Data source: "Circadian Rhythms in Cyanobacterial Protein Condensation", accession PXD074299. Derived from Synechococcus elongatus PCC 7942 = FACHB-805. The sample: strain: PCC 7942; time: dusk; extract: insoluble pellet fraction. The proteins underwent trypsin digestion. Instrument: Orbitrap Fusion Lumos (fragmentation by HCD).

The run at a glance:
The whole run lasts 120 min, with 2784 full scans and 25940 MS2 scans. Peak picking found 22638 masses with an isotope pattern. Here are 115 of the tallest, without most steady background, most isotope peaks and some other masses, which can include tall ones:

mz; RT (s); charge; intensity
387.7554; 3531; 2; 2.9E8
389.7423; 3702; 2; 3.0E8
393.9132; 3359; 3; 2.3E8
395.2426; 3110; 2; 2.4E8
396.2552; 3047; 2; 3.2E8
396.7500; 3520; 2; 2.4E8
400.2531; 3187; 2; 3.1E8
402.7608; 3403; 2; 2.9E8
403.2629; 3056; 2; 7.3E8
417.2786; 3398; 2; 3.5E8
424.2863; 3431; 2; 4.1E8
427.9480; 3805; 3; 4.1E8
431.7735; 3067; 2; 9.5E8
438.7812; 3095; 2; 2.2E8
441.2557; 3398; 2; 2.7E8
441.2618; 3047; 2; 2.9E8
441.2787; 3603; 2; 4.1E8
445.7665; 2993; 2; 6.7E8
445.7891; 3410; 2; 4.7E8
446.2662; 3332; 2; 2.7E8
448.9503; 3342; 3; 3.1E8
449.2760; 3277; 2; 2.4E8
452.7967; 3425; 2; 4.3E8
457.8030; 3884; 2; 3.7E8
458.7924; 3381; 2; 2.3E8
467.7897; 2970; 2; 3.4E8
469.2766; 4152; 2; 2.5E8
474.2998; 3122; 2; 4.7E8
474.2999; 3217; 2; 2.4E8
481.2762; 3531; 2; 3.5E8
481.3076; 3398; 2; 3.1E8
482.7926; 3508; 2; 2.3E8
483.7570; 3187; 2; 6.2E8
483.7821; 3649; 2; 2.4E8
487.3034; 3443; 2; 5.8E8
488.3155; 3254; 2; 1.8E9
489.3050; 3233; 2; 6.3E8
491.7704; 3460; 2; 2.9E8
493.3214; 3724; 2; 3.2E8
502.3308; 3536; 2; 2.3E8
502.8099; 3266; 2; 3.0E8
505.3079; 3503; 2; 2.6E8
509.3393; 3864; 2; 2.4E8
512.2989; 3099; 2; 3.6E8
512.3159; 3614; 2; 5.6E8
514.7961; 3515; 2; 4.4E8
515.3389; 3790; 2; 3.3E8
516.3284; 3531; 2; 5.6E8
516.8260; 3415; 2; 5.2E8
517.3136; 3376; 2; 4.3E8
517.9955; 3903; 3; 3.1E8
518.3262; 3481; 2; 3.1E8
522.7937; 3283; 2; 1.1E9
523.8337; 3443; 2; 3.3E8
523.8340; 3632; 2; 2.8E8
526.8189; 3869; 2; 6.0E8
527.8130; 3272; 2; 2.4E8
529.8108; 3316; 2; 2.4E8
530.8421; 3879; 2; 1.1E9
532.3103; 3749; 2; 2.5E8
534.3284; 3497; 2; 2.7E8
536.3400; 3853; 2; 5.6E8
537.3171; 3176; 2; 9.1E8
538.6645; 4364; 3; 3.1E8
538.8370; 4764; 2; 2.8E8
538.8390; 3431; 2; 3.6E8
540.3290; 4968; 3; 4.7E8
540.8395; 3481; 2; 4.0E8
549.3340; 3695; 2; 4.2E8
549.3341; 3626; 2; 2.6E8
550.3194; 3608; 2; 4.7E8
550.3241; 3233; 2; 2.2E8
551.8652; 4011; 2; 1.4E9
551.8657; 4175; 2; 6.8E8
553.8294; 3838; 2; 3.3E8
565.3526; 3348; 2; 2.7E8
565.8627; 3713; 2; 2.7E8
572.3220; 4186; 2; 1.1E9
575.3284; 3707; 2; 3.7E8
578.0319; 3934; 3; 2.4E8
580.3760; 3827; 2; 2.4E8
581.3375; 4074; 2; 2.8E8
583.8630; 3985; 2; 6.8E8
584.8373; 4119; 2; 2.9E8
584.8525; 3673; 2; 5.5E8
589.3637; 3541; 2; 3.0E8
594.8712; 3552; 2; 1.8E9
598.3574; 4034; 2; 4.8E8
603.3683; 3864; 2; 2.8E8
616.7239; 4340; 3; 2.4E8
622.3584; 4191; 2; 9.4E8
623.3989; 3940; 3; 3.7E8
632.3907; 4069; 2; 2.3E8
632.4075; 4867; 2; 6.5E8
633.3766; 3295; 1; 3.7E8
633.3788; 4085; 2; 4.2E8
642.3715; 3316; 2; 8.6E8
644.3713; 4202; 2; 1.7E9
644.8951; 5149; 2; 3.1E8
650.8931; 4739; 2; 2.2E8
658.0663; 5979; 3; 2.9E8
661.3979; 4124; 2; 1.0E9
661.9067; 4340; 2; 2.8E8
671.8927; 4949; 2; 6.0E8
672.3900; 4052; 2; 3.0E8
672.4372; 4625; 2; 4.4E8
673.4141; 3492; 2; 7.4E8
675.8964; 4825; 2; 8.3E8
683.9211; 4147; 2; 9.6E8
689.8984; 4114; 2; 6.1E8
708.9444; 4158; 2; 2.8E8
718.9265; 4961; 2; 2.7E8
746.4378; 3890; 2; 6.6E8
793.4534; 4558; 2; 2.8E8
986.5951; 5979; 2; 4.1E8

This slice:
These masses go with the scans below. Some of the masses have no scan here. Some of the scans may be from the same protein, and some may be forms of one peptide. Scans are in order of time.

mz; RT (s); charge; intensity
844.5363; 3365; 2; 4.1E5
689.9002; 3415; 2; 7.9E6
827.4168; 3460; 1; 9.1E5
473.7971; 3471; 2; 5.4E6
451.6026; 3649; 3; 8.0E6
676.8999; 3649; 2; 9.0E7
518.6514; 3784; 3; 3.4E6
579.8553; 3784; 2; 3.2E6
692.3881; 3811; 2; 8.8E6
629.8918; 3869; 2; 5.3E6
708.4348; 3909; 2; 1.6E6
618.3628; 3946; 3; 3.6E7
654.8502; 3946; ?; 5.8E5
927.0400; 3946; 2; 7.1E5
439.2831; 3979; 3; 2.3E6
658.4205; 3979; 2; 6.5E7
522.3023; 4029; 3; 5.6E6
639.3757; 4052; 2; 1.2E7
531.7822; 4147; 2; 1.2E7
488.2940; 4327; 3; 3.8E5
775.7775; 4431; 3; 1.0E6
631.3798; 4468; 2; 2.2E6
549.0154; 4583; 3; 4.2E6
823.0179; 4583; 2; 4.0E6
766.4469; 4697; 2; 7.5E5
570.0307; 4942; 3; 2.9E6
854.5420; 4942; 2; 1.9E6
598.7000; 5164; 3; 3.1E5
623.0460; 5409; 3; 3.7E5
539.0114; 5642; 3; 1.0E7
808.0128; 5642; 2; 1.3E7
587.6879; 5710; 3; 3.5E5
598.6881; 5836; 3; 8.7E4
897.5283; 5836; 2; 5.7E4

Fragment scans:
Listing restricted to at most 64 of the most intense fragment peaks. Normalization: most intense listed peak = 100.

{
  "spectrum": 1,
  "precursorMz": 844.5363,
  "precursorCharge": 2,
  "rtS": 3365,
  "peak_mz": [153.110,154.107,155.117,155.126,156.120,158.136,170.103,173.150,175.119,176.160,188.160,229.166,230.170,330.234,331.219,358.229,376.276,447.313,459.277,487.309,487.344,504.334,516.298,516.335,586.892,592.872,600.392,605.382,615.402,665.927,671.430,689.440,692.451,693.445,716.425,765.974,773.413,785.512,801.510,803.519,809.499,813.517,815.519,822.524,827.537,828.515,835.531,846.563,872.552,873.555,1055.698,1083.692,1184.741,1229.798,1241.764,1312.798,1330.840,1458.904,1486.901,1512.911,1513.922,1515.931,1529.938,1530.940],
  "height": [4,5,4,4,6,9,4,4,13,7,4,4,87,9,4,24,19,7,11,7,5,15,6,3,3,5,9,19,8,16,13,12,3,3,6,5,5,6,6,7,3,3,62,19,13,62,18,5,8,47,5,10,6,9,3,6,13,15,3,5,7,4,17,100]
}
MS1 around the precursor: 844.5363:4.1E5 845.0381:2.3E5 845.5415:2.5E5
Matched peaks:
230.170: cleaved tag
815.519: y6
873.555: b4
358.229: b1
376.276: y1
605.382: y4
835.531: precursor-H2O^2
665.927: y9^2
504.334: y3
1330.840: y9
459.277: b2
1083.692: b6
330.234: a1
1229.798: y8
615.402: y8^2
487.309: y3-NH3
447.313: y2
1312.798: b9
1184.741: b7
516.298: b3
1055.698: a6
592.872: b7^2
586.892: y7^2
516.335: internal TGK(+229.16)
1241.764: b8
Shortlist:
1. (+229.16)-QTGK(+229.16)PITGAK(+229.16)	almost certain
Source protein: Antitoxin SocA-like Panacea domain-containing protein (Synpcc7942_0762, Q31Q75)

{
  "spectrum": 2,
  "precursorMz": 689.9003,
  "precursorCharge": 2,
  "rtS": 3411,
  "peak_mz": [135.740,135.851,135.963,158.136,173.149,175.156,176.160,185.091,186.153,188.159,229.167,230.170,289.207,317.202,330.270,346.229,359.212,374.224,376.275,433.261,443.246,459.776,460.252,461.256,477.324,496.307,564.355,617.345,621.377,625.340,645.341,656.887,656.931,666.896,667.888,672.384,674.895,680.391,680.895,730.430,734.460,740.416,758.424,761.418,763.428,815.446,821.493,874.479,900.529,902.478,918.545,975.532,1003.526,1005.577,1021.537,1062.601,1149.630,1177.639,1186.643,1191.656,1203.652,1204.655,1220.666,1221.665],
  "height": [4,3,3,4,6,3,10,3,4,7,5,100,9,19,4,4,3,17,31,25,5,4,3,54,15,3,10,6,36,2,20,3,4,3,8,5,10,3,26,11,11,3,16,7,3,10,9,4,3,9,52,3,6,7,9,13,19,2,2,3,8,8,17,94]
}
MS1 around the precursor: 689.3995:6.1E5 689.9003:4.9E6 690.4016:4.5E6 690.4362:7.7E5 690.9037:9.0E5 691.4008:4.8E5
Matched peaks:
230.170: cleaved tag
461.256: b3
918.545: y7
621.377: y4
376.275: y1
680.895: precursor-H2O^2
433.261: a3
645.341: b5
317.202: b1
374.224: b2
758.424: b6
477.324: y2
1062.601: y9
734.460: y5
730.430: a6
815.446: b7
564.355: y3
289.207: a1
821.493: y6
902.478: b8
1005.577: y8
1003.526: b9
617.345: a5
443.246: b3-H2O
874.479: a8
459.776: y7^2
346.229: a2
975.532: a9
740.416: b6-H2O
900.529: y7-H2O
185.091: internal SP
Shortlist:
1. (+229.16)-SGSPSLGSTK(+229.16)	almost certain
Source protein: Antitoxin SocA-like Panacea domain-containing protein (Synpcc7942_0762, Q31Q75)

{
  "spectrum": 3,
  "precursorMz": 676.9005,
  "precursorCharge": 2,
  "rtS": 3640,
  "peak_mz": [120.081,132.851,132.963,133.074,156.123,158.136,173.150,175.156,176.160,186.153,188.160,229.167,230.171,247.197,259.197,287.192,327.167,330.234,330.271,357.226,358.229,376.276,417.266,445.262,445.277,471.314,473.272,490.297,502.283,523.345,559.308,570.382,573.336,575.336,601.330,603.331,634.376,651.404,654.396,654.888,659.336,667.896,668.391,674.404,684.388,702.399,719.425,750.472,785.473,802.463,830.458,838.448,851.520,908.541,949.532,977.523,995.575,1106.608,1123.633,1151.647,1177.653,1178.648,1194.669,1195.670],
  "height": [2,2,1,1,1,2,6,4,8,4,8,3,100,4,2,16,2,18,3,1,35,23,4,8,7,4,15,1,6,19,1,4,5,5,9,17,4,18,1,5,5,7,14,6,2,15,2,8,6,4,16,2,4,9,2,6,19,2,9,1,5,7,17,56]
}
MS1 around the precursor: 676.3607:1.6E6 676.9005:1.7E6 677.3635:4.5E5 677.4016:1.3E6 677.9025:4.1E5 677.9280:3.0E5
Matched peaks:
230.171: cleaved tag
358.229: b1
376.276: y1
523.345: y2
995.575: y7
330.234: a1
651.404: y3
603.331: b4
830.458: b6
702.399: b5
668.391: precursor-NH3^2
908.541: y6
750.472: y4
445.262: b2
667.896: precursor-H2O^2
502.283: b3
674.404: a5
977.523: b7
575.336: a4
417.266: a2
851.520: y5
802.463: a6
634.376: y3-NH3
949.532: a7
684.388: b5-H2O
120.081: imm(F)
Shortlist:
1. (+229.16)-QSGTVQFK(+229.16)	almost certain
Source protein: Phycocyanin linker protein 9K (Synpcc7942_1051, Q31PD8)

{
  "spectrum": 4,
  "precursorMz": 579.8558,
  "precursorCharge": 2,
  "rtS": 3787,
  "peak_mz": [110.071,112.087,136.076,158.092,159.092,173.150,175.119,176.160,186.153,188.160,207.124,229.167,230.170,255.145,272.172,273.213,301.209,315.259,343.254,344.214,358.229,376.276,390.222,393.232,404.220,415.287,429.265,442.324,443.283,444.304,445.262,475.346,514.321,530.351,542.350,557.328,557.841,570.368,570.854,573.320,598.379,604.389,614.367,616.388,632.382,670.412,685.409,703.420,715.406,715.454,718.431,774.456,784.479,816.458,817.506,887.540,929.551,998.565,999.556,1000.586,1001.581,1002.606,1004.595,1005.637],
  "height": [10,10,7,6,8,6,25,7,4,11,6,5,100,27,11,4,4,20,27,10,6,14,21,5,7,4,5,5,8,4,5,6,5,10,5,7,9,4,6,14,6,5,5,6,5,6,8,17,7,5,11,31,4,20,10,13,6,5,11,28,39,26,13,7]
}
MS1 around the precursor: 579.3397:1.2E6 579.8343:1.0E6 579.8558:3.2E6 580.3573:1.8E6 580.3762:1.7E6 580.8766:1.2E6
Matched peaks:
230.170: cleaved tag
774.456: b6
255.145: y2-NH3
343.254: b1
175.119: y1
315.259: a1
816.458: y8
703.420: b5
887.540: b7
272.172: y2
112.087: imm(R-NH3)
685.409: b5-H2O
715.406: y7
570.854: precursor-H2O^2
158.092: y1-NH3
632.382: b4
614.367: y6
604.389: a4
444.304: b2
Shortlist:
1. (+229.16)-LTTSAALPR	almost certain
Source protein: Cell wall hydrolase/autolysin (Synpcc7942_0714, Q31QC3)

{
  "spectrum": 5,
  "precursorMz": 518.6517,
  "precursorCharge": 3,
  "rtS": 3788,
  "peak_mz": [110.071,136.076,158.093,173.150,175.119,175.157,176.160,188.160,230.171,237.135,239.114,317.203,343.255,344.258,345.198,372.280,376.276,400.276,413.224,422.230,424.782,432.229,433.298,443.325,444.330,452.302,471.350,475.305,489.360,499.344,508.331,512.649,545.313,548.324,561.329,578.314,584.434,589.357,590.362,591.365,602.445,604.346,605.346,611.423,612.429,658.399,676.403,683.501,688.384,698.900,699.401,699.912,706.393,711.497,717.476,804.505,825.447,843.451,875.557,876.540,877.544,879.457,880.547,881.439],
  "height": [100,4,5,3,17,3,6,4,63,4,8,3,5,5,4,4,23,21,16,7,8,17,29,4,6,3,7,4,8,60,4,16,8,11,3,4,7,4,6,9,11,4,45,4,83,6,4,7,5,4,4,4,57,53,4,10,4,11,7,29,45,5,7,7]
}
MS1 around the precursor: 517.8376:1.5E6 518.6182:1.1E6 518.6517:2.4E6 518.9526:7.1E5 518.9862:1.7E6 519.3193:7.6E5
Matched peaks:
110.071: imm(H)
612.429: b4
230.171: cleaved tag
499.344: b3
706.393: y5
711.497: b5
605.346: y4
433.298: y2
376.276: y1
400.276: b2
512.649: precursor-H2O^3
413.224: y6-H2O^2
843.451: y6
548.324: y3
239.114: internal HT
424.782: b6^2
584.434: a4
471.350: a3
422.230: y6^2
683.501: a5
688.384: y5-H2O
372.280: a2
475.305: b7^2
825.447: y6-H2O
237.135: internal VH
561.329: b9^2
Shortlist:
1. (+229.16)-GLVIVHTGDGK(+229.16)	almost certain
Source protein: Cob(I)yrinic acid a,c-diamide adenosyltransferase (Synpcc7942_0957, Q31PN2)

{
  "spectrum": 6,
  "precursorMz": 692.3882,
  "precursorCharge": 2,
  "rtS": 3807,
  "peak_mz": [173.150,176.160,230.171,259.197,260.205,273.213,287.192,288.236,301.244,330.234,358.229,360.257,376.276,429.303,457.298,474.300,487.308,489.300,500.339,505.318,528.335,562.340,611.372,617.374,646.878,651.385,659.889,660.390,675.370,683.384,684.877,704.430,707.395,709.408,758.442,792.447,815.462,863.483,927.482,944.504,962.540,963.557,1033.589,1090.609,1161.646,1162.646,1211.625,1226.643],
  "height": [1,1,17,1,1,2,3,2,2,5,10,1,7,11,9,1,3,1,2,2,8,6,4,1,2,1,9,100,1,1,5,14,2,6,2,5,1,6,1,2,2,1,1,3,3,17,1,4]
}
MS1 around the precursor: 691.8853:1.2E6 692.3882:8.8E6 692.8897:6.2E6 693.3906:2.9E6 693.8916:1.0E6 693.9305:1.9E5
Matched peaks:
660.390: precursor-CH4SO^2
230.171: cleaved tag
429.303: a3
358.229: b2
457.298: b3
528.335: b4
376.276: y1
863.483: y6-CH4SO
709.408: y4
562.340: y3
792.447: y5-CH4SO
330.234: a2
611.372: b5-CH4SO
287.192: b1
487.308: y2-H2O
962.540: y7-CH4SO
944.504: b8-CH4SO
500.339: a4
758.442: b6-CH4SO
505.318: y2
683.384: precursor-H2O^2
675.370: b5
927.482: y6
1033.589: y8-CH4SO
259.197: a1
815.462: b7-CH4SO
963.557: y7-CH4SO+i
Shortlist:
1. (+229.16)-GAVAM(+15.99)FGEK(+229.16)	almost certain
Source protein: Alanine--tRNA ligase (alaS, Q31PW3)

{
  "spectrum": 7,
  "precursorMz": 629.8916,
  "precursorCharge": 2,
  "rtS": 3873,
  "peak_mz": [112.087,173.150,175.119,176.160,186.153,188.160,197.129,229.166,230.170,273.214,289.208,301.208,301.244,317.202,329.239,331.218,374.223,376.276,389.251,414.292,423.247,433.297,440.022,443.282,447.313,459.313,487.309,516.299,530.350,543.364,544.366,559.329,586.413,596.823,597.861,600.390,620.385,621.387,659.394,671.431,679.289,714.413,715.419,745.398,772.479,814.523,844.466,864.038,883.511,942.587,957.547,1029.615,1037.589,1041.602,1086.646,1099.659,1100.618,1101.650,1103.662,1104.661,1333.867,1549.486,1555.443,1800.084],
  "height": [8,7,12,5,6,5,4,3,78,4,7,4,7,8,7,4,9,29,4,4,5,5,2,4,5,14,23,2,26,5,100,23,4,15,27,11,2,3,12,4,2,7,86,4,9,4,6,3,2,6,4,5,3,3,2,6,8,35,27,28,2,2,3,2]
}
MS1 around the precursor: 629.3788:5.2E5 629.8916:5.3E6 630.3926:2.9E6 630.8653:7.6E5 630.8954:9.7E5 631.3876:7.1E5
Matched peaks:
544.366: y3
715.419: b5
230.170: cleaved tag
376.276: y1
487.309: b3
459.313: a3
659.394: y4
600.390: b4
374.223: b2
772.479: y5
317.202: b1
289.208: a1
942.587: y7
447.313: y2
443.282: y6^2
621.387: precursor-NH3^2
883.511: b7
Shortlist:
1. (+229.16)-SGILDPAK(+229.16)	almost certain
Source protein: Chaperonin GroEL 2 (groEL2, Q5N3T6)

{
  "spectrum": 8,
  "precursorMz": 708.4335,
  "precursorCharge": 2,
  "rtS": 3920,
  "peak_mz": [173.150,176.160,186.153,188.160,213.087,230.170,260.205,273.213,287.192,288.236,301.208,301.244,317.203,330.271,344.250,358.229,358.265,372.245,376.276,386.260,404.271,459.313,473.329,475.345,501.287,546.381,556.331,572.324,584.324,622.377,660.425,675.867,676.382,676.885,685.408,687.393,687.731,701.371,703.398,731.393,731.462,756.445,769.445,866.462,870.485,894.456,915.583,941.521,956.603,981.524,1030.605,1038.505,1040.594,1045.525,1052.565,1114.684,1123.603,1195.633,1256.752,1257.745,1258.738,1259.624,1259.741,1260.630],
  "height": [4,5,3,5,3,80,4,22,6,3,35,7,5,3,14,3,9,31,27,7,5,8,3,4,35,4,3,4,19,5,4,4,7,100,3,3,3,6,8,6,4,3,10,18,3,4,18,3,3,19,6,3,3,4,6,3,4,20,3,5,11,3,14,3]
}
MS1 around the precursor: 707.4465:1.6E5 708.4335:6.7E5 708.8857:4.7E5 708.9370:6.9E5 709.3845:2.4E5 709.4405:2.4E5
Matched peaks:
230.170: cleaved tag
501.287: b3
376.276: y1
915.583: y7
358.265: a2
386.260: b2
1030.605: y8
287.192: b1
572.324: b4
475.345: y2
660.425: y4
731.462: y5
546.381: y3
1040.594: b9
941.521: b8
756.445: b6
685.408: b5
870.485: b7
Shortlist:
1. (+229.16)-GVN(+0.98)ALANAVK(+229.16)	almost certain
Source protein: Chaperonin GroEL 2 (groEL2, Q5N3T6)

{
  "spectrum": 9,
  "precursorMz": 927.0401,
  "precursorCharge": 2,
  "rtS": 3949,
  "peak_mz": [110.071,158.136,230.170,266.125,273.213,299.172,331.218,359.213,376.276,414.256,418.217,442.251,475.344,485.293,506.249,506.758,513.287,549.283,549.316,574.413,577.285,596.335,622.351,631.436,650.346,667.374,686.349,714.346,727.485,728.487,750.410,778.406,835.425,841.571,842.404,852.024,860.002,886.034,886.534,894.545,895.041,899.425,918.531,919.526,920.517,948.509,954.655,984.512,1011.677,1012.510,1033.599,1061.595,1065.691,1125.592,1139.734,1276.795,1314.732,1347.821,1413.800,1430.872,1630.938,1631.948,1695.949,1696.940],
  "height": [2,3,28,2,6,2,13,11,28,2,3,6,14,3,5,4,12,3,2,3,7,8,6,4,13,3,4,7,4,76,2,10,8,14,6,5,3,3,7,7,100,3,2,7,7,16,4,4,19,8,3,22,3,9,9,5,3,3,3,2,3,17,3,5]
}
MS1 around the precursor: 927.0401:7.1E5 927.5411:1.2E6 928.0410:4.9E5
Matched peaks:
895.041: precursor-CH4SO^2
728.487: y5
376.276: y1
230.170: cleaved tag
1061.595: b8-CH4SO
1011.677: y8
948.509: b7-CH4SO
475.344: y2
841.571: y6
331.218: a1
650.346: b4-CH4SO
513.287: b3-CH4SO
359.213: b1
778.406: b5-CH4SO
1125.592: b8
1139.734: y9
1012.510: b7
835.425: b6-CH4SO
577.285: b3
714.346: b4
442.251: b2-CH4SO
842.404: b5
506.249: b2
1276.795: y10
984.512: a7
954.655: y7
506.758: b7^2
686.349: a4
631.436: y4
1413.800: b12-CH4SO
899.425: b6
1314.732: b11-CH4SO
574.413: y3
1347.821: y11
1430.872: y12-CH4SO
918.531: precursor-NH3^2
110.071: imm(H)
299.172: internal QGL
266.125: internal HQ
Shortlist:
1. (+229.16)-EM(+15.99)AHQGLLPGVVK(+229.16)	almost certain
Source protein: Small ribosomal subunit protein uS14 (rpsN, P52858)

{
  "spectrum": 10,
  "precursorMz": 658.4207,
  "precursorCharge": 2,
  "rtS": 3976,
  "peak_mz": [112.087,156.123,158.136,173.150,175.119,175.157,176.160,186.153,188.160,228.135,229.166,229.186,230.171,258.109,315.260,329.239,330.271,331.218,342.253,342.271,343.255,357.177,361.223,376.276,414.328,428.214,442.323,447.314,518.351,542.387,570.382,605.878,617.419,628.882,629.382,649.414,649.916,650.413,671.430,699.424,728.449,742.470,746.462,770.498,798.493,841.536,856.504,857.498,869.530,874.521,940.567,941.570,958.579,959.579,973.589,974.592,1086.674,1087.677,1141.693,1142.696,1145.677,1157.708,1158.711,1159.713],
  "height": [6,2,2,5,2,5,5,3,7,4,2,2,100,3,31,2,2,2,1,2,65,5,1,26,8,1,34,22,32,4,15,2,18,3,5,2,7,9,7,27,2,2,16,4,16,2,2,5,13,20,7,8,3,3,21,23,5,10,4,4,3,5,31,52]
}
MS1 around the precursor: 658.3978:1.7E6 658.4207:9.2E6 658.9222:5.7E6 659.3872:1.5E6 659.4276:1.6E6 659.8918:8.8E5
Matched peaks:
230.171: cleaved tag
343.255: b1
442.323: b2
518.351: y3
315.260: a1
699.424: b4
376.276: y1
974.592: y7+i
447.314: y2
973.589: y7
874.521: y6
617.419: y4
798.493: b5
746.462: y5
570.382: b3
869.530: b6
414.328: a2
941.570: b7+i
940.567: b7
671.430: a4
857.498: y6-NH3
357.177: internal VQE
542.387: a3
770.498: a5
228.135: internal VQ
258.109: internal QE
841.536: a6
728.449: y5-H2O
856.504: y6-H2O
649.414: precursor-H2O^2
428.214: internal QEVA
Shortlist:
1. (+229.16)-LVQEVAAK(+229.16)	almost certain
Source protein: Chaperonin GroEL 2 (groEL2, Q5N3T6)

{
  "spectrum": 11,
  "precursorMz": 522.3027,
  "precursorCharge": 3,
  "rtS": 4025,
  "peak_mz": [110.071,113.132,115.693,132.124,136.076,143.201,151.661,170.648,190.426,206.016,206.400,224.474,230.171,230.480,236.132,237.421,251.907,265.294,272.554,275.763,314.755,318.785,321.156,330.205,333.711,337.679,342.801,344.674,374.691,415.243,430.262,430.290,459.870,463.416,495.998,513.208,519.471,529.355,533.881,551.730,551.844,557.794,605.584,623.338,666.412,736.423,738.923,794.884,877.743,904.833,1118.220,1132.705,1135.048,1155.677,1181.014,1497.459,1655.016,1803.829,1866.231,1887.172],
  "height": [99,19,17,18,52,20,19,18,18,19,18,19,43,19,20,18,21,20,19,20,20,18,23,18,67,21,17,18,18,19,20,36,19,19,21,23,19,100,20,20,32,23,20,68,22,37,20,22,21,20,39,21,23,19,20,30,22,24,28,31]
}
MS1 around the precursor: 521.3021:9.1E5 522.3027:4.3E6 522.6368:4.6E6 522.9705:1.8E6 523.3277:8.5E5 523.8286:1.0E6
Matched peaks:
529.355: b3
110.071: imm(H)
623.338: y3
333.711: b4^2
136.076: imm(Y)
230.171: cleaved tag
736.423: y4
430.290: b2
666.412: b4
415.243: b5^2
Shortlist:
1. (+229.16)-SLVHYIC(+57.02)SK(+229.16)	almost certain
Source protein: Antitoxin SocA-like Panacea domain-containing protein (Synpcc7942_0762, Q31Q75)

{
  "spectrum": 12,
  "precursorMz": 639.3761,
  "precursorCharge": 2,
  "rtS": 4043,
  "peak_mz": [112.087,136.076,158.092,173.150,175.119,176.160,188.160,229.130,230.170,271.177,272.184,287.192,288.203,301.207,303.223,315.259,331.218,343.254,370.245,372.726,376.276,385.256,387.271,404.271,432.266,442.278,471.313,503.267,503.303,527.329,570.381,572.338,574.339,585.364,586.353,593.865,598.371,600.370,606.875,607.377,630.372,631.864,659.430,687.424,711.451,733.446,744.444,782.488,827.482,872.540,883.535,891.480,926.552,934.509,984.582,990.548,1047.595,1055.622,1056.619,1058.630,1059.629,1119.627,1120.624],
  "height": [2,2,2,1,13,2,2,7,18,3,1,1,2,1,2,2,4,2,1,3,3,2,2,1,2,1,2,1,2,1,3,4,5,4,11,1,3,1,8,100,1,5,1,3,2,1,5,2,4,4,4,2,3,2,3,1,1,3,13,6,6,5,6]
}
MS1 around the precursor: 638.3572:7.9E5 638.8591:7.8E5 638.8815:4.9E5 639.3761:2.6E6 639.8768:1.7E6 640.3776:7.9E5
Matched peaks:
607.377: precursor-CH4SO^2
230.170: cleaved tag
175.119: y1
574.339: b4
744.444: b6
827.482: b7-CH4SO
331.218: b1
883.535: y9-CH4SO
271.177: y2-NH3
926.552: b8-CH4SO
687.424: b5
303.223: a1
782.488: y8-CH4SO
503.303: b3
891.480: b7
158.092: y1-NH3
711.451: y7-CH4SO
288.203: y2
112.087: imm(R-NH3)
432.266: b2
387.271: y3
659.430: a5
370.245: y3-NH3
527.329: y5-CH4SO
630.372: precursor-H2O^2
272.184: y2-NH3+i
990.548: b8
404.271: a2
Shortlist:
1. (+229.16)-TTAALGM(+15.99)VLR	almost certain
Source protein: Cob(I)yrinic acid a,c-diamide adenosyltransferase (Synpcc7942_0957, Q31PN2)

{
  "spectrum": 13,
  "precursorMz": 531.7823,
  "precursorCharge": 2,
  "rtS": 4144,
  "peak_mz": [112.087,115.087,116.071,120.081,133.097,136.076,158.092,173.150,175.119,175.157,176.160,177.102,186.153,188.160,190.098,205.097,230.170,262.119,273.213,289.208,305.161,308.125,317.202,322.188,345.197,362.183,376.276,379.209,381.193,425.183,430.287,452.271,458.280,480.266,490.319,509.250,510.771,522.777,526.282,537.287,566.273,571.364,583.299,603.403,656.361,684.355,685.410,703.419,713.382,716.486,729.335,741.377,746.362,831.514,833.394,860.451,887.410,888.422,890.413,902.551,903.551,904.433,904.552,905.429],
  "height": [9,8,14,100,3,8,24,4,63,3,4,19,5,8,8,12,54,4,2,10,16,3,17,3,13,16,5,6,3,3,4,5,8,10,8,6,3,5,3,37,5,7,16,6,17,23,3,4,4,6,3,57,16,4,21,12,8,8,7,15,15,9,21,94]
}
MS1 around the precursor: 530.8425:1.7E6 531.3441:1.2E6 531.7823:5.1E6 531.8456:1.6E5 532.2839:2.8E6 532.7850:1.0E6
Matched peaks:
120.081: imm(F)
175.119: y1
741.377: b5
230.170: cleaved tag
537.287: b3
158.092: y1-NH3
684.355: b4
177.102: internal GF-CO
656.361: a4
317.202: b1
746.362: y6
362.183: y3-NH3
583.299: y5
305.161: y2-NH3
205.097: internal GF
480.266: b2
289.208: a1
112.087: imm(R-NH3)
136.076: imm(Y)
509.250: y4-NH3
379.209: y3
452.271: a2
566.273: y5-NH3
522.777: precursor-H2O^2
262.119: internal GFG
713.382: a5
322.188: y2
526.282: y4
425.183: internal YGFG
729.335: y6-NH3
Shortlist:
1. (+229.16)-SYGFGFR	almost certain
Source protein: Antitoxin SocA-like Panacea domain-containing protein (Synpcc7942_0762, Q31Q75)

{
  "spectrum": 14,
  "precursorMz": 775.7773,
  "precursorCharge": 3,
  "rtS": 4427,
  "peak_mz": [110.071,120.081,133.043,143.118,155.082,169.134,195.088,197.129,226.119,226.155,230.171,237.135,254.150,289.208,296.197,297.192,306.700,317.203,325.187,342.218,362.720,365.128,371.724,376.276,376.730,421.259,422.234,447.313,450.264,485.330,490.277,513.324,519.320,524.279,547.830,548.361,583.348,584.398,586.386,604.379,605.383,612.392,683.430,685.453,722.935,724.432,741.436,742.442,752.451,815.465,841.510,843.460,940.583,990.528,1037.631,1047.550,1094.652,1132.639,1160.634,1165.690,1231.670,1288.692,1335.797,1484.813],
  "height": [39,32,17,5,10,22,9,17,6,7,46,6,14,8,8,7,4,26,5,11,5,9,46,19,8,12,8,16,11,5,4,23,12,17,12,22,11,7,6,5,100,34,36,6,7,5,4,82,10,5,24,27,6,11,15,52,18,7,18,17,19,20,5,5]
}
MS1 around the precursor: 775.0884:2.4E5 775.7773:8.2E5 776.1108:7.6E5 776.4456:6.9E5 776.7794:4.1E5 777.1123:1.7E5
Matched peaks:
605.383: y4
742.442: y5
1047.550: b8
371.724: y5^2
230.171: cleaved tag
110.071: imm(H)
683.430: b5
612.392: b4
120.081: imm(F)
843.460: b6
317.203: b1
841.510: y6
513.324: b3
169.134: internal PV-CO
548.361: y3
1288.692: b11
1231.670: b10
376.276: y1
1160.634: b9
1094.652: y9
1165.690: y10
197.129: internal PV
133.043: imm(C(cam))
447.313: y2
1037.631: y8
254.150: internal GPV
519.320: y8^2
421.259: y6^2
547.830: y9^2
990.528: b7
583.348: y10^2
155.082: internal GP
365.128: internal C(+57.02)FG
195.088: internal HG
296.197: internal PVV
289.208: a1
584.398: a4
1132.639: a9
226.119: internal AGP
237.135: internal VH
940.583: y7
362.720: y5-H2O^2
325.187: internal AGPV
1335.797: y12
485.330: a3
815.465: a6
724.432: y5-H2O
1484.813: b13
490.277: internal PVVHG
Shortlist:
1. (+229.16)-SPVVAC(+57.02)FGIAGPVVHGTAK(+229.16)	almost certain
Source protein: Glucokinase (glk, Q31RR6)

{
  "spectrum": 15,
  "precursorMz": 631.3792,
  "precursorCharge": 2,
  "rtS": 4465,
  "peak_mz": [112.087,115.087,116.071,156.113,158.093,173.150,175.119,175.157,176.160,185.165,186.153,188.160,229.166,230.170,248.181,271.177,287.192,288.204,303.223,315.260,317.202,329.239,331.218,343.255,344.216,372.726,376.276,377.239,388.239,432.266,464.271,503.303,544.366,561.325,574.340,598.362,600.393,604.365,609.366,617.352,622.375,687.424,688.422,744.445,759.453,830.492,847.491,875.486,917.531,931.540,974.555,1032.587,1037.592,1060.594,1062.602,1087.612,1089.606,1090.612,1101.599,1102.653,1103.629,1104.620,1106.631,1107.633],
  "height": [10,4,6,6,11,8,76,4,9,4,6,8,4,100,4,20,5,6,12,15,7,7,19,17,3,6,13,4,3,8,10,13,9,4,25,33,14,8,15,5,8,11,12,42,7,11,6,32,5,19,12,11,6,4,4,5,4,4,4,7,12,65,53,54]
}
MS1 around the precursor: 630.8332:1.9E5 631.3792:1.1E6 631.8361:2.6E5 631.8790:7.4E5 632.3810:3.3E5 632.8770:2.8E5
Compared with scan 12, this peptide measures about 15.99 Da lighter. Shared peaks include scan 12's b1, b2, b3, b4, b5, b6, y1 and y2. Shifted by that mass: that scan's b7 to 875.486, b8 to 974.555.
Matched peaks:
230.170: cleaved tag
175.119: y1
744.445: b6
875.486: b7
574.340: b4
271.177: y2-NH3
931.540: y9
331.218: b1
503.303: b3
974.555: b8
688.422: y6
303.223: a1
158.093: y1-NH3
830.492: y8
687.424: b5
112.087: imm(R-NH3)
432.266: b2
622.375: precursor-H2O^2
759.453: y7
288.204: y2
847.491: a7
Shortlist:
1. (+229.16)-TTAALGMVLR	almost certain
Source protein: Cob(I)yrinic acid a,c-diamide adenosyltransferase (Synpcc7942_0957, Q31PN2)

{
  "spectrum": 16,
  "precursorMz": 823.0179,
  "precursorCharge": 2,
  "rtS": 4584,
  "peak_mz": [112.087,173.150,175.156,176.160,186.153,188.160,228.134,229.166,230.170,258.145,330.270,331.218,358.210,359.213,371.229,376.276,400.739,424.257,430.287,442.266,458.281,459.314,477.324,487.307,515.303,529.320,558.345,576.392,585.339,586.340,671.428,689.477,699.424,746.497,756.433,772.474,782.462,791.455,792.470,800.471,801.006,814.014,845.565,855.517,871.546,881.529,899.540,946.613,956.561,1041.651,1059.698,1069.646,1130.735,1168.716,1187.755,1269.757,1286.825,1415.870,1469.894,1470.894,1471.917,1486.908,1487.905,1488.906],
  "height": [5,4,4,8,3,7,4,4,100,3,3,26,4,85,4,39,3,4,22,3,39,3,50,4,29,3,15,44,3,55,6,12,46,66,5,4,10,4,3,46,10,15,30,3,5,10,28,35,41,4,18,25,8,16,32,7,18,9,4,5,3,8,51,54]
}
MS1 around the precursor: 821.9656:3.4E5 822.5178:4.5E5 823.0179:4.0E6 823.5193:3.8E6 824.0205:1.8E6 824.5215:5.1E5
Matched peaks:
230.170: cleaved tag
359.213: b1
746.497: y5
586.340: b4
477.324: y2
800.471: b6
699.424: b5
576.392: y3
956.561: b8
458.281: b2
376.276: y1
946.613: y7
1187.755: y10
845.565: y6
515.303: b3
899.540: b7
331.218: a1
1069.646: b9
430.287: a2
1286.825: y11
1059.698: y8
1168.716: b10
814.014: precursor-H2O^2
558.345: a4
689.477: y4
881.529: b7-H2O
782.462: b6-H2O
1130.735: y9
1269.757: b11
671.428: a5
871.546: a7
1041.651: a9
772.474: a6
487.307: a3
371.229: internal LTVG
228.134: internal VGA
258.145: internal TVG
459.314: y2-H2O
Shortlist:
1. (+229.16)-EVGALTVGIVTK(+229.16)	almost certain
Source protein: Cell division protein FtsZ (ftsZ, O85785)

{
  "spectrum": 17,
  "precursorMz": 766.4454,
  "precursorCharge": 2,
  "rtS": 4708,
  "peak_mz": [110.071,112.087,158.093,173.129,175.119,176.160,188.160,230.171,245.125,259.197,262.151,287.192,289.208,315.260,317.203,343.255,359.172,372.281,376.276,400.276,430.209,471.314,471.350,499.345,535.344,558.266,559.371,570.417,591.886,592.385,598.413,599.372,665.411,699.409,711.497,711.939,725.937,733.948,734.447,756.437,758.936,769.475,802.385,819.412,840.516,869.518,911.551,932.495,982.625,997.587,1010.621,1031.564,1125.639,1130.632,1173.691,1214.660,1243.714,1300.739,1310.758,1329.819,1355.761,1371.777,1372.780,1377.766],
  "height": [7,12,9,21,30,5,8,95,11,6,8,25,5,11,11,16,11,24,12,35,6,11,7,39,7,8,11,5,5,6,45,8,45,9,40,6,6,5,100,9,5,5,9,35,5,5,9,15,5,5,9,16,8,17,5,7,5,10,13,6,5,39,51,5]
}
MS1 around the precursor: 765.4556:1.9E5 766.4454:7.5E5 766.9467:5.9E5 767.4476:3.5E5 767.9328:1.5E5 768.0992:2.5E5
Matched peaks:
734.447: precursor-CH4SO^2
230.171: cleaved tag
175.119: y1
343.255: b1
112.087: imm(R-NH3)
471.314: b2
245.125: y2-NH3
315.260: a1
158.093: y1-NH3
911.551: b7
699.409: y7-CH4SO
756.437: y8-CH4SO
1010.621: b8
262.151: y2
599.372: b3
1125.639: y11-CH4SO
840.516: b6
982.625: a8
997.587: y10-CH4SO
869.518: y9-CH4SO
769.475: b5
Shortlist:
1. (+229.16)-LQQLGAAVLM(+15.99)SR	highly likely
Source protein: Cell wall hydrolase/autolysin (Synpcc7942_0714, Q31QC3)
Likely interfering peptide: (+229.16)-GIVVLPFNAQSR [z=2] - b2 400.276, b3 499.345, b4 598.413, b5 711.497, y7 819.412, y8 932.495, y9 1031.564, y10 1130.632, y11 1243.714

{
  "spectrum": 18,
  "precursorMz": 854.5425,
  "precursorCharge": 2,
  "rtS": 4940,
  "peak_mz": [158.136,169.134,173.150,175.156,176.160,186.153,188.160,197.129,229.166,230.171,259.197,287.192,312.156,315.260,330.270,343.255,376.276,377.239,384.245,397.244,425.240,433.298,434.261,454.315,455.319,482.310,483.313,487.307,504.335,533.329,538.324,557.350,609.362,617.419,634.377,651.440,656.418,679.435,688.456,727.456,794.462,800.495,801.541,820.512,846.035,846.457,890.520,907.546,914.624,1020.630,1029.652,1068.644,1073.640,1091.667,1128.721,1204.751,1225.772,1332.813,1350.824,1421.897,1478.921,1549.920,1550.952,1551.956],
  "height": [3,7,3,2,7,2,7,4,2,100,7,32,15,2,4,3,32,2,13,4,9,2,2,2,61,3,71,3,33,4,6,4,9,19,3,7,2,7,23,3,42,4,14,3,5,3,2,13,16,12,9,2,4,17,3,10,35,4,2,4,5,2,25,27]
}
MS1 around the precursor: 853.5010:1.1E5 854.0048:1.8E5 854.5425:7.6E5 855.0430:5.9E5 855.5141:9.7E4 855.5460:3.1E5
Matched peaks:
230.171: cleaved tag
483.313: b3
455.319: a3
794.462: b6
1225.772: y9
504.335: y2
376.276: y1
287.192: b1
688.456: y4
617.419: y3
1091.667: b9
914.624: y6
312.156: internal PVD
801.541: y5
384.245: b2
907.546: b7
1020.630: b8
1204.751: b10
1029.652: y7
425.240: internal PVDI
609.362: internal PVDILA
169.134: internal PV-CO
679.435: b5
259.197: a1
651.440: a5
538.324: internal PVDIL
846.035: precursor-NH3^2
1421.897: y11
197.129: internal PV
1332.813: b11
487.307: y2-NH3
1128.721: y8
Shortlist:
1. (+229.16)-GPVPVDILAIQK(+229.16)	almost certain
Source protein: Antitoxin SocA-like Panacea domain-containing protein (Synpcc7942_0762, Q31Q75)

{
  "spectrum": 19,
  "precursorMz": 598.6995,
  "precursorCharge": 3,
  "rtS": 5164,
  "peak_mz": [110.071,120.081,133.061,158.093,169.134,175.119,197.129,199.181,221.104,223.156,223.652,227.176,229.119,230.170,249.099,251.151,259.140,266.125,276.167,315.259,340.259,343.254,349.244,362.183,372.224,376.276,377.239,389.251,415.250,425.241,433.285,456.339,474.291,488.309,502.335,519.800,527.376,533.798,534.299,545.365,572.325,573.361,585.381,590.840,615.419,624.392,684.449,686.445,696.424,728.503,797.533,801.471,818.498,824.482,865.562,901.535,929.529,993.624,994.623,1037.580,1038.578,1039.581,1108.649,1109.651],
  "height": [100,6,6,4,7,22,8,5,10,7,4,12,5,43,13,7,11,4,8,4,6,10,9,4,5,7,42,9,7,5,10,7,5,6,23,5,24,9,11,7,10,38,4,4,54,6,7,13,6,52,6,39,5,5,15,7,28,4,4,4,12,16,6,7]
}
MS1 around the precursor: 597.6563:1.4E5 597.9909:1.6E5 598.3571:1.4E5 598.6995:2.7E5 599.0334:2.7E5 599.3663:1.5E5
Matched peaks:
110.071: imm(H)
615.419: y5
728.503: y6
230.170: cleaved tag
377.239: b1
801.471: b5
573.361: b3
929.529: b6
502.335: y4
175.119: y1
865.562: y7
686.445: b4
227.176: internal LL
534.299: b7^2+i
259.140: y2-NH3
433.285: y7^2
389.251: y3
349.244: a1
533.798: b7^2
276.167: y2
197.129: internal PV
169.134: internal PV-CO
251.151: internal HL
545.365: a3
901.535: a6
223.156: internal HL-CO
1109.651: y9+i
1108.649: y9
340.259: internal LLL
488.309: y8-H2O^2
120.081: imm(F)
199.181: internal LL-CO
372.224: y3-NH3
474.291: b2
229.119: internal ID
425.241: internal PVID
266.125: internal QH
994.623: y8+i
993.624: y8
158.093: y1-NH3
Shortlist:
1. (+229.16)-FPVIDQHLLLITR	almost certain
Source protein: 5',5'''-P-1,P-4-tetraphosphate phosphorylase II-like (Synpcc7942_1600, Q31MT9)

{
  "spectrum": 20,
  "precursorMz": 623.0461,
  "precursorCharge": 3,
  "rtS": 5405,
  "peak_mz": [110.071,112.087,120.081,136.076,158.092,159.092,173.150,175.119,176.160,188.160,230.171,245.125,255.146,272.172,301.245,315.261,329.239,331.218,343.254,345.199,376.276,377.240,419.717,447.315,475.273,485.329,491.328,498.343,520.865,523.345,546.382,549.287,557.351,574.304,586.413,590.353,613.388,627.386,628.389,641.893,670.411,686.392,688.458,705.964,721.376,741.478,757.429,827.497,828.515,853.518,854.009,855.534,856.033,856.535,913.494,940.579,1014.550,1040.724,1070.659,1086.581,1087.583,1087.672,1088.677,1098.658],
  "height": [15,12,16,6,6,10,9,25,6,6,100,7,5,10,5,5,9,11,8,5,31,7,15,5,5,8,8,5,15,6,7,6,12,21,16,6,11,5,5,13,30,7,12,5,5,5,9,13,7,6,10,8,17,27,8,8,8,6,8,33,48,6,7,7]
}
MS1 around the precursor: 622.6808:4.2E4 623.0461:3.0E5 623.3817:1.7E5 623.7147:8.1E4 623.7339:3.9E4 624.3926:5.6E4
Matched peaks:
230.171: cleaved tag
670.411: b5
175.119: y1
827.497: y7
112.087: imm(R-NH3)
613.388: b4
272.172: y2
343.254: b1
485.329: b3
940.579: y8
1098.658: y10
158.092: y1-NH3
590.353: y11-H2O^2
627.386: y5
315.261: a1
255.146: y2-NH3
498.343: y4
Shortlist:
1. (+229.16)-LAAQGVSALSLELIPR	almost certain
Source protein: proton-translocating NAD(P)(+) transhydrogenase (Synpcc7942_1612, Q31MS7)

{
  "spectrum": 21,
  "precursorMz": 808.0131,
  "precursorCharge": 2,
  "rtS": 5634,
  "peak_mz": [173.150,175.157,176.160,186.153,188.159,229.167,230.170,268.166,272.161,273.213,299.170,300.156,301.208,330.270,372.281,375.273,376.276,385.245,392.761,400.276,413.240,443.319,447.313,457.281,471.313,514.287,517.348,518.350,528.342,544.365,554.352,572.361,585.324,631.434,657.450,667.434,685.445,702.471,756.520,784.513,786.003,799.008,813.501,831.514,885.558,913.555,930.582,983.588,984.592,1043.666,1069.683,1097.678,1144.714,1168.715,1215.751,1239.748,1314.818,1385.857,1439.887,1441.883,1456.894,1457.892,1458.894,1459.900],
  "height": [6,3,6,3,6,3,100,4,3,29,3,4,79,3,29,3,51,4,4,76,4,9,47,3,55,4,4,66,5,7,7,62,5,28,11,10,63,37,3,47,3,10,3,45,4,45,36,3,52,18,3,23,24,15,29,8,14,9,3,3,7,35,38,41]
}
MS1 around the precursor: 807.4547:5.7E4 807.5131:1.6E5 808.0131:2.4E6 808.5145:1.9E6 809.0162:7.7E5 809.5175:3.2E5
Matched peaks:
230.170: cleaved tag
301.208: b1
400.276: b2
518.350: y3
685.445: b5
572.361: b4
471.313: b3
984.592: b8
376.276: y1
447.313: y2
784.513: b6
913.555: b7
831.514: y6
702.471: y5
930.582: y7
1215.751: y10
372.281: a2
273.213: a1
631.434: y4
1144.714: y9
1097.678: b9
1043.666: y8
1168.715: b10
1314.818: y11
657.450: a5
799.008: precursor-H2O^2
667.434: b5-H2O
443.319: a3
1239.748: b11
554.352: b4-H2O
544.365: a4
385.245: internal VATL
885.558: a7
300.156: internal VEA
413.240: internal LVEA
756.520: a6
272.161: internal VAT
813.501: y6-H2O
457.281: y7-NH3^2
1069.683: a9
Shortlist:
1. (+229.16)-AVATLVEAIAAK(+229.16)	almost certain
Source protein: Chaperonin GroEL 2 (groEL2, Q5N3T6)

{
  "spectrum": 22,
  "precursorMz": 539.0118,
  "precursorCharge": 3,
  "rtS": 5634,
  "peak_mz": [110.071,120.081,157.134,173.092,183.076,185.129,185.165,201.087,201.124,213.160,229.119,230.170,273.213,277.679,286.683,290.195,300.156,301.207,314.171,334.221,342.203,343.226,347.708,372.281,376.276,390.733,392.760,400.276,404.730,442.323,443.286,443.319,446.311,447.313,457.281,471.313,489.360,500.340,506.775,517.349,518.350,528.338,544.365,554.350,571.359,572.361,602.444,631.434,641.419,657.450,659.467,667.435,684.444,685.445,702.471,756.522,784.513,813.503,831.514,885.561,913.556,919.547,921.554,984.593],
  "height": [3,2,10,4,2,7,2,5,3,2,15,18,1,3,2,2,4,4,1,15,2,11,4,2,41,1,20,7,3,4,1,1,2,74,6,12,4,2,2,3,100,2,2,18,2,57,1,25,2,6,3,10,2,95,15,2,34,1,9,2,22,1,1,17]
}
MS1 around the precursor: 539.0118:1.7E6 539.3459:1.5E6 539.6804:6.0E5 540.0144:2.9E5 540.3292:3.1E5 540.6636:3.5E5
The same neutral mass as scan 21, in a different charge state and at about the same time. Recurring here: scan 21's b7, b8, y1, y2, y3, y4, y5 and y6.
Matched peaks:
518.350: y3
685.445: b5
447.313: y2
572.361: b4
376.276: y1
784.513: b6
631.434: y4
913.556: b7
230.170: cleaved tag
554.350: b4-H2O
984.593: b8
702.471: y5
229.119: internal VE
471.313: b3
343.226: y5-NH3^2
157.134: internal AI-CO
667.435: b5-H2O
831.514: y6
400.276: b2
185.129: internal AI
657.450: a5
457.281: y7-NH3^2
201.087: internal EA
301.207: b1
173.092: internal AT
300.156: internal VEA
201.124: internal VE-CO
544.365: a4
885.561: a7
342.203: internal LVE
372.281: a2
213.160: internal LV
183.076: internal EA-H2O
756.522: a6
500.340: y3-H2O
185.165: internal LV-CO
813.503: y6-H2O
314.171: internal EAI
443.319: a3
273.213: a1
Shortlist:
1. (+229.16)-AVATLVEAIAAK(+229.16)	almost certain
Source protein: Chaperonin GroEL 2 (groEL2, Q5N3T6)

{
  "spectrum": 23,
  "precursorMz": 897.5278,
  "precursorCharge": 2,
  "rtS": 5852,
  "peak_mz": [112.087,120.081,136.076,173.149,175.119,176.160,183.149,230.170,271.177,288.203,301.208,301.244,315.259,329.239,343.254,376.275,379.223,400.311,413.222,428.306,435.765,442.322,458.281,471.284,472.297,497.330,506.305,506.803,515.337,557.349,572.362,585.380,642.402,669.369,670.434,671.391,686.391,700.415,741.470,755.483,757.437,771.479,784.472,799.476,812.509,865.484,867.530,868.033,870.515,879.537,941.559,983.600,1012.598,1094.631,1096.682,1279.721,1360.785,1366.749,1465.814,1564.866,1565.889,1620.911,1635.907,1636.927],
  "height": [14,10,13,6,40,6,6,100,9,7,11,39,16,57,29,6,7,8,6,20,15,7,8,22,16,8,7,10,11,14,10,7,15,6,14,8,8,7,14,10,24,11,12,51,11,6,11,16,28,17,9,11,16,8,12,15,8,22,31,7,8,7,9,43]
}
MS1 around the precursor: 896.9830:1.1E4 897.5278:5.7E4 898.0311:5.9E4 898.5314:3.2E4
Matched peaks:
230.170: cleaved tag
329.239: b1
175.119: y1
301.244: a1
1465.814: y14
870.515: b7
757.437: b6
1366.749: y13
428.306: b2
1012.598: b9
1279.721: y12
112.087: imm(R-NH3)
136.076: imm(Y)
515.337: b3
572.362: b4
120.081: imm(F)
941.559: b8
271.177: y2-NH3
1094.631: y10
400.311: a2
497.330: b3-H2O
700.415: b5
288.203: y2
506.305: y4
669.369: y5
Shortlist:
1. (+229.16)-VVSGQGIAAIYAFLR	almost certain
Source protein: Glucokinase (glk, Q31RR6)

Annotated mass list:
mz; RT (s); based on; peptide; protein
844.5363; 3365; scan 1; (+229.16)-QTGK(+229.16)PITGAK(+229.16); Antitoxin SocA-like Panacea domain-containing protein (Q31Q75)
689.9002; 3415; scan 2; (+229.16)-SGSPSLGSTK(+229.16); Antitoxin SocA-like Panacea domain-containing protein (Q31Q75)
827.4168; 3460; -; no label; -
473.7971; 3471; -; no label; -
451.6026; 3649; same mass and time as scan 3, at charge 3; (+229.16)-QSGTVQFK(+229.16); Phycocyanin linker protein 9K (Q31PD8)
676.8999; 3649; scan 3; (+229.16)-QSGTVQFK(+229.16); Phycocyanin linker protein 9K (Q31PD8)
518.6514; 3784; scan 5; (+229.16)-GLVIVHTGDGK(+229.16); Cob(I)yrinic acid a,c-diamide adenosyltransferase (Q31PN2)
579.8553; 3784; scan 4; (+229.16)-LTTSAALPR; Cell wall hydrolase/autolysin (Q31QC3)
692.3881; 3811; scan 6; (+229.16)-GAVAM(+15.99)FGEK(+229.16); alaS
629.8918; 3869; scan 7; (+229.16)-SGILDPAK(+229.16); groEL2
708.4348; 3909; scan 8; (+229.16)-GVN(+0.98)ALANAVK(+229.16); groEL2
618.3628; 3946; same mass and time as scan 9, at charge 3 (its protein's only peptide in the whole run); (+229.16)-EM(+15.99)AHQGLLPGVVK(+229.16); rpsN (rests on one peptide)
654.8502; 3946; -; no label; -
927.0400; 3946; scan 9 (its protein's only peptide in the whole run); (+229.16)-EM(+15.99)AHQGLLPGVVK(+229.16); rpsN (rests on one peptide)
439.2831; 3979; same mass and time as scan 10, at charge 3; (+229.16)-LVQEVAAK(+229.16); groEL2
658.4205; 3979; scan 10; (+229.16)-LVQEVAAK(+229.16); groEL2
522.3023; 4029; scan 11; (+229.16)-SLVHYIC(+57.02)SK(+229.16); Antitoxin SocA-like Panacea domain-containing protein (Q31Q75)
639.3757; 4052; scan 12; (+229.16)-TTAALGM(+15.99)VLR; Cob(I)yrinic acid a,c-diamide adenosyltransferase (Q31PN2)
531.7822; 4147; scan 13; (+229.16)-SYGFGFR; Antitoxin SocA-like Panacea domain-containing protein (Q31Q75)
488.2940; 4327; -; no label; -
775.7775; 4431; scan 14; (+229.16)-SPVVAC(+57.02)FGIAGPVVHGTAK(+229.16); glk
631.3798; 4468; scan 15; (+229.16)-TTAALGMVLR; Cob(I)yrinic acid a,c-diamide adenosyltransferase (Q31PN2)
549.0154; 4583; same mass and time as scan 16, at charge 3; (+229.16)-EVGALTVGIVTK(+229.16); ftsZ
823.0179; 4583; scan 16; (+229.16)-EVGALTVGIVTK(+229.16); ftsZ
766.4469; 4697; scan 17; (+229.16)-LQQLGAAVLM(+15.99)SR; Cell wall hydrolase/autolysin (Q31QC3)
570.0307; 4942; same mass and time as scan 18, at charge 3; (+229.16)-GPVPVDILAIQK(+229.16); Antitoxin SocA-like Panacea domain-containing protein (Q31Q75)
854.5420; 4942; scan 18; (+229.16)-GPVPVDILAIQK(+229.16); Antitoxin SocA-like Panacea domain-containing protein (Q31Q75)
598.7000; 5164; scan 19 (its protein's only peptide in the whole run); (+229.16)-FPVIDQHLLLITR; 5',5'''-P-1,P-4-tetraphosphate phosphorylase II-like (Q31MT9) (rests on one peptide)
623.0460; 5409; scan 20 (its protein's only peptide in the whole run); (+229.16)-LAAQGVSALSLELIPR; proton-translocating NAD(P)(+) transhydrogenase (Q31MS7) (rests on one peptide)
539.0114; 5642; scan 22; (+229.16)-AVATLVEAIAAK(+229.16); groEL2
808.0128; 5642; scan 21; (+229.16)-AVATLVEAIAAK(+229.16); groEL2
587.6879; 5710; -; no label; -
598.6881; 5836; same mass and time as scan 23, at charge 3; (+229.16)-VVSGQGIAAIYAFLR; glk
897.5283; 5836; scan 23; (+229.16)-VVSGQGIAAIYAFLR; glk

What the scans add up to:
- Scans 1, 2, 11, 13 and 18: 5 peptides of Antitoxin SocA-like Panacea domain-containing protein (Synpcc7942_0762, Q31Q75). These scans cover residues 11-19, 21-30, 45-54, 61-72 and 87-93 of its 183 residues.
- Scans 4 and 17: 2 peptides of Cell wall hydrolase/autolysin (Synpcc7942_0714, Q31QC3). These scans cover residues 263-271 and 426-437 of its 568 residues.
- Scans 5, 12 and 15: 2 peptides of Cob(I)yrinic acid a,c-diamide adenosyltransferase (Synpcc7942_0957, Q31PN2). These scans cover residues 45-55 and 58-67 of its 215 residues.
- Scans 7, 8, 10, 21 and 22: 4 peptides of Chaperonin GroEL 2 (groEL2, Q5N3T6). These scans cover residues 18-27, 72-79, 122-133 and 492-499 of its 555 residues.
- Scans 14 and 23: 2 peptides of Glucokinase (glk, Q31RR6). These scans cover residues 61-79 and 197-211 of its 345 residues.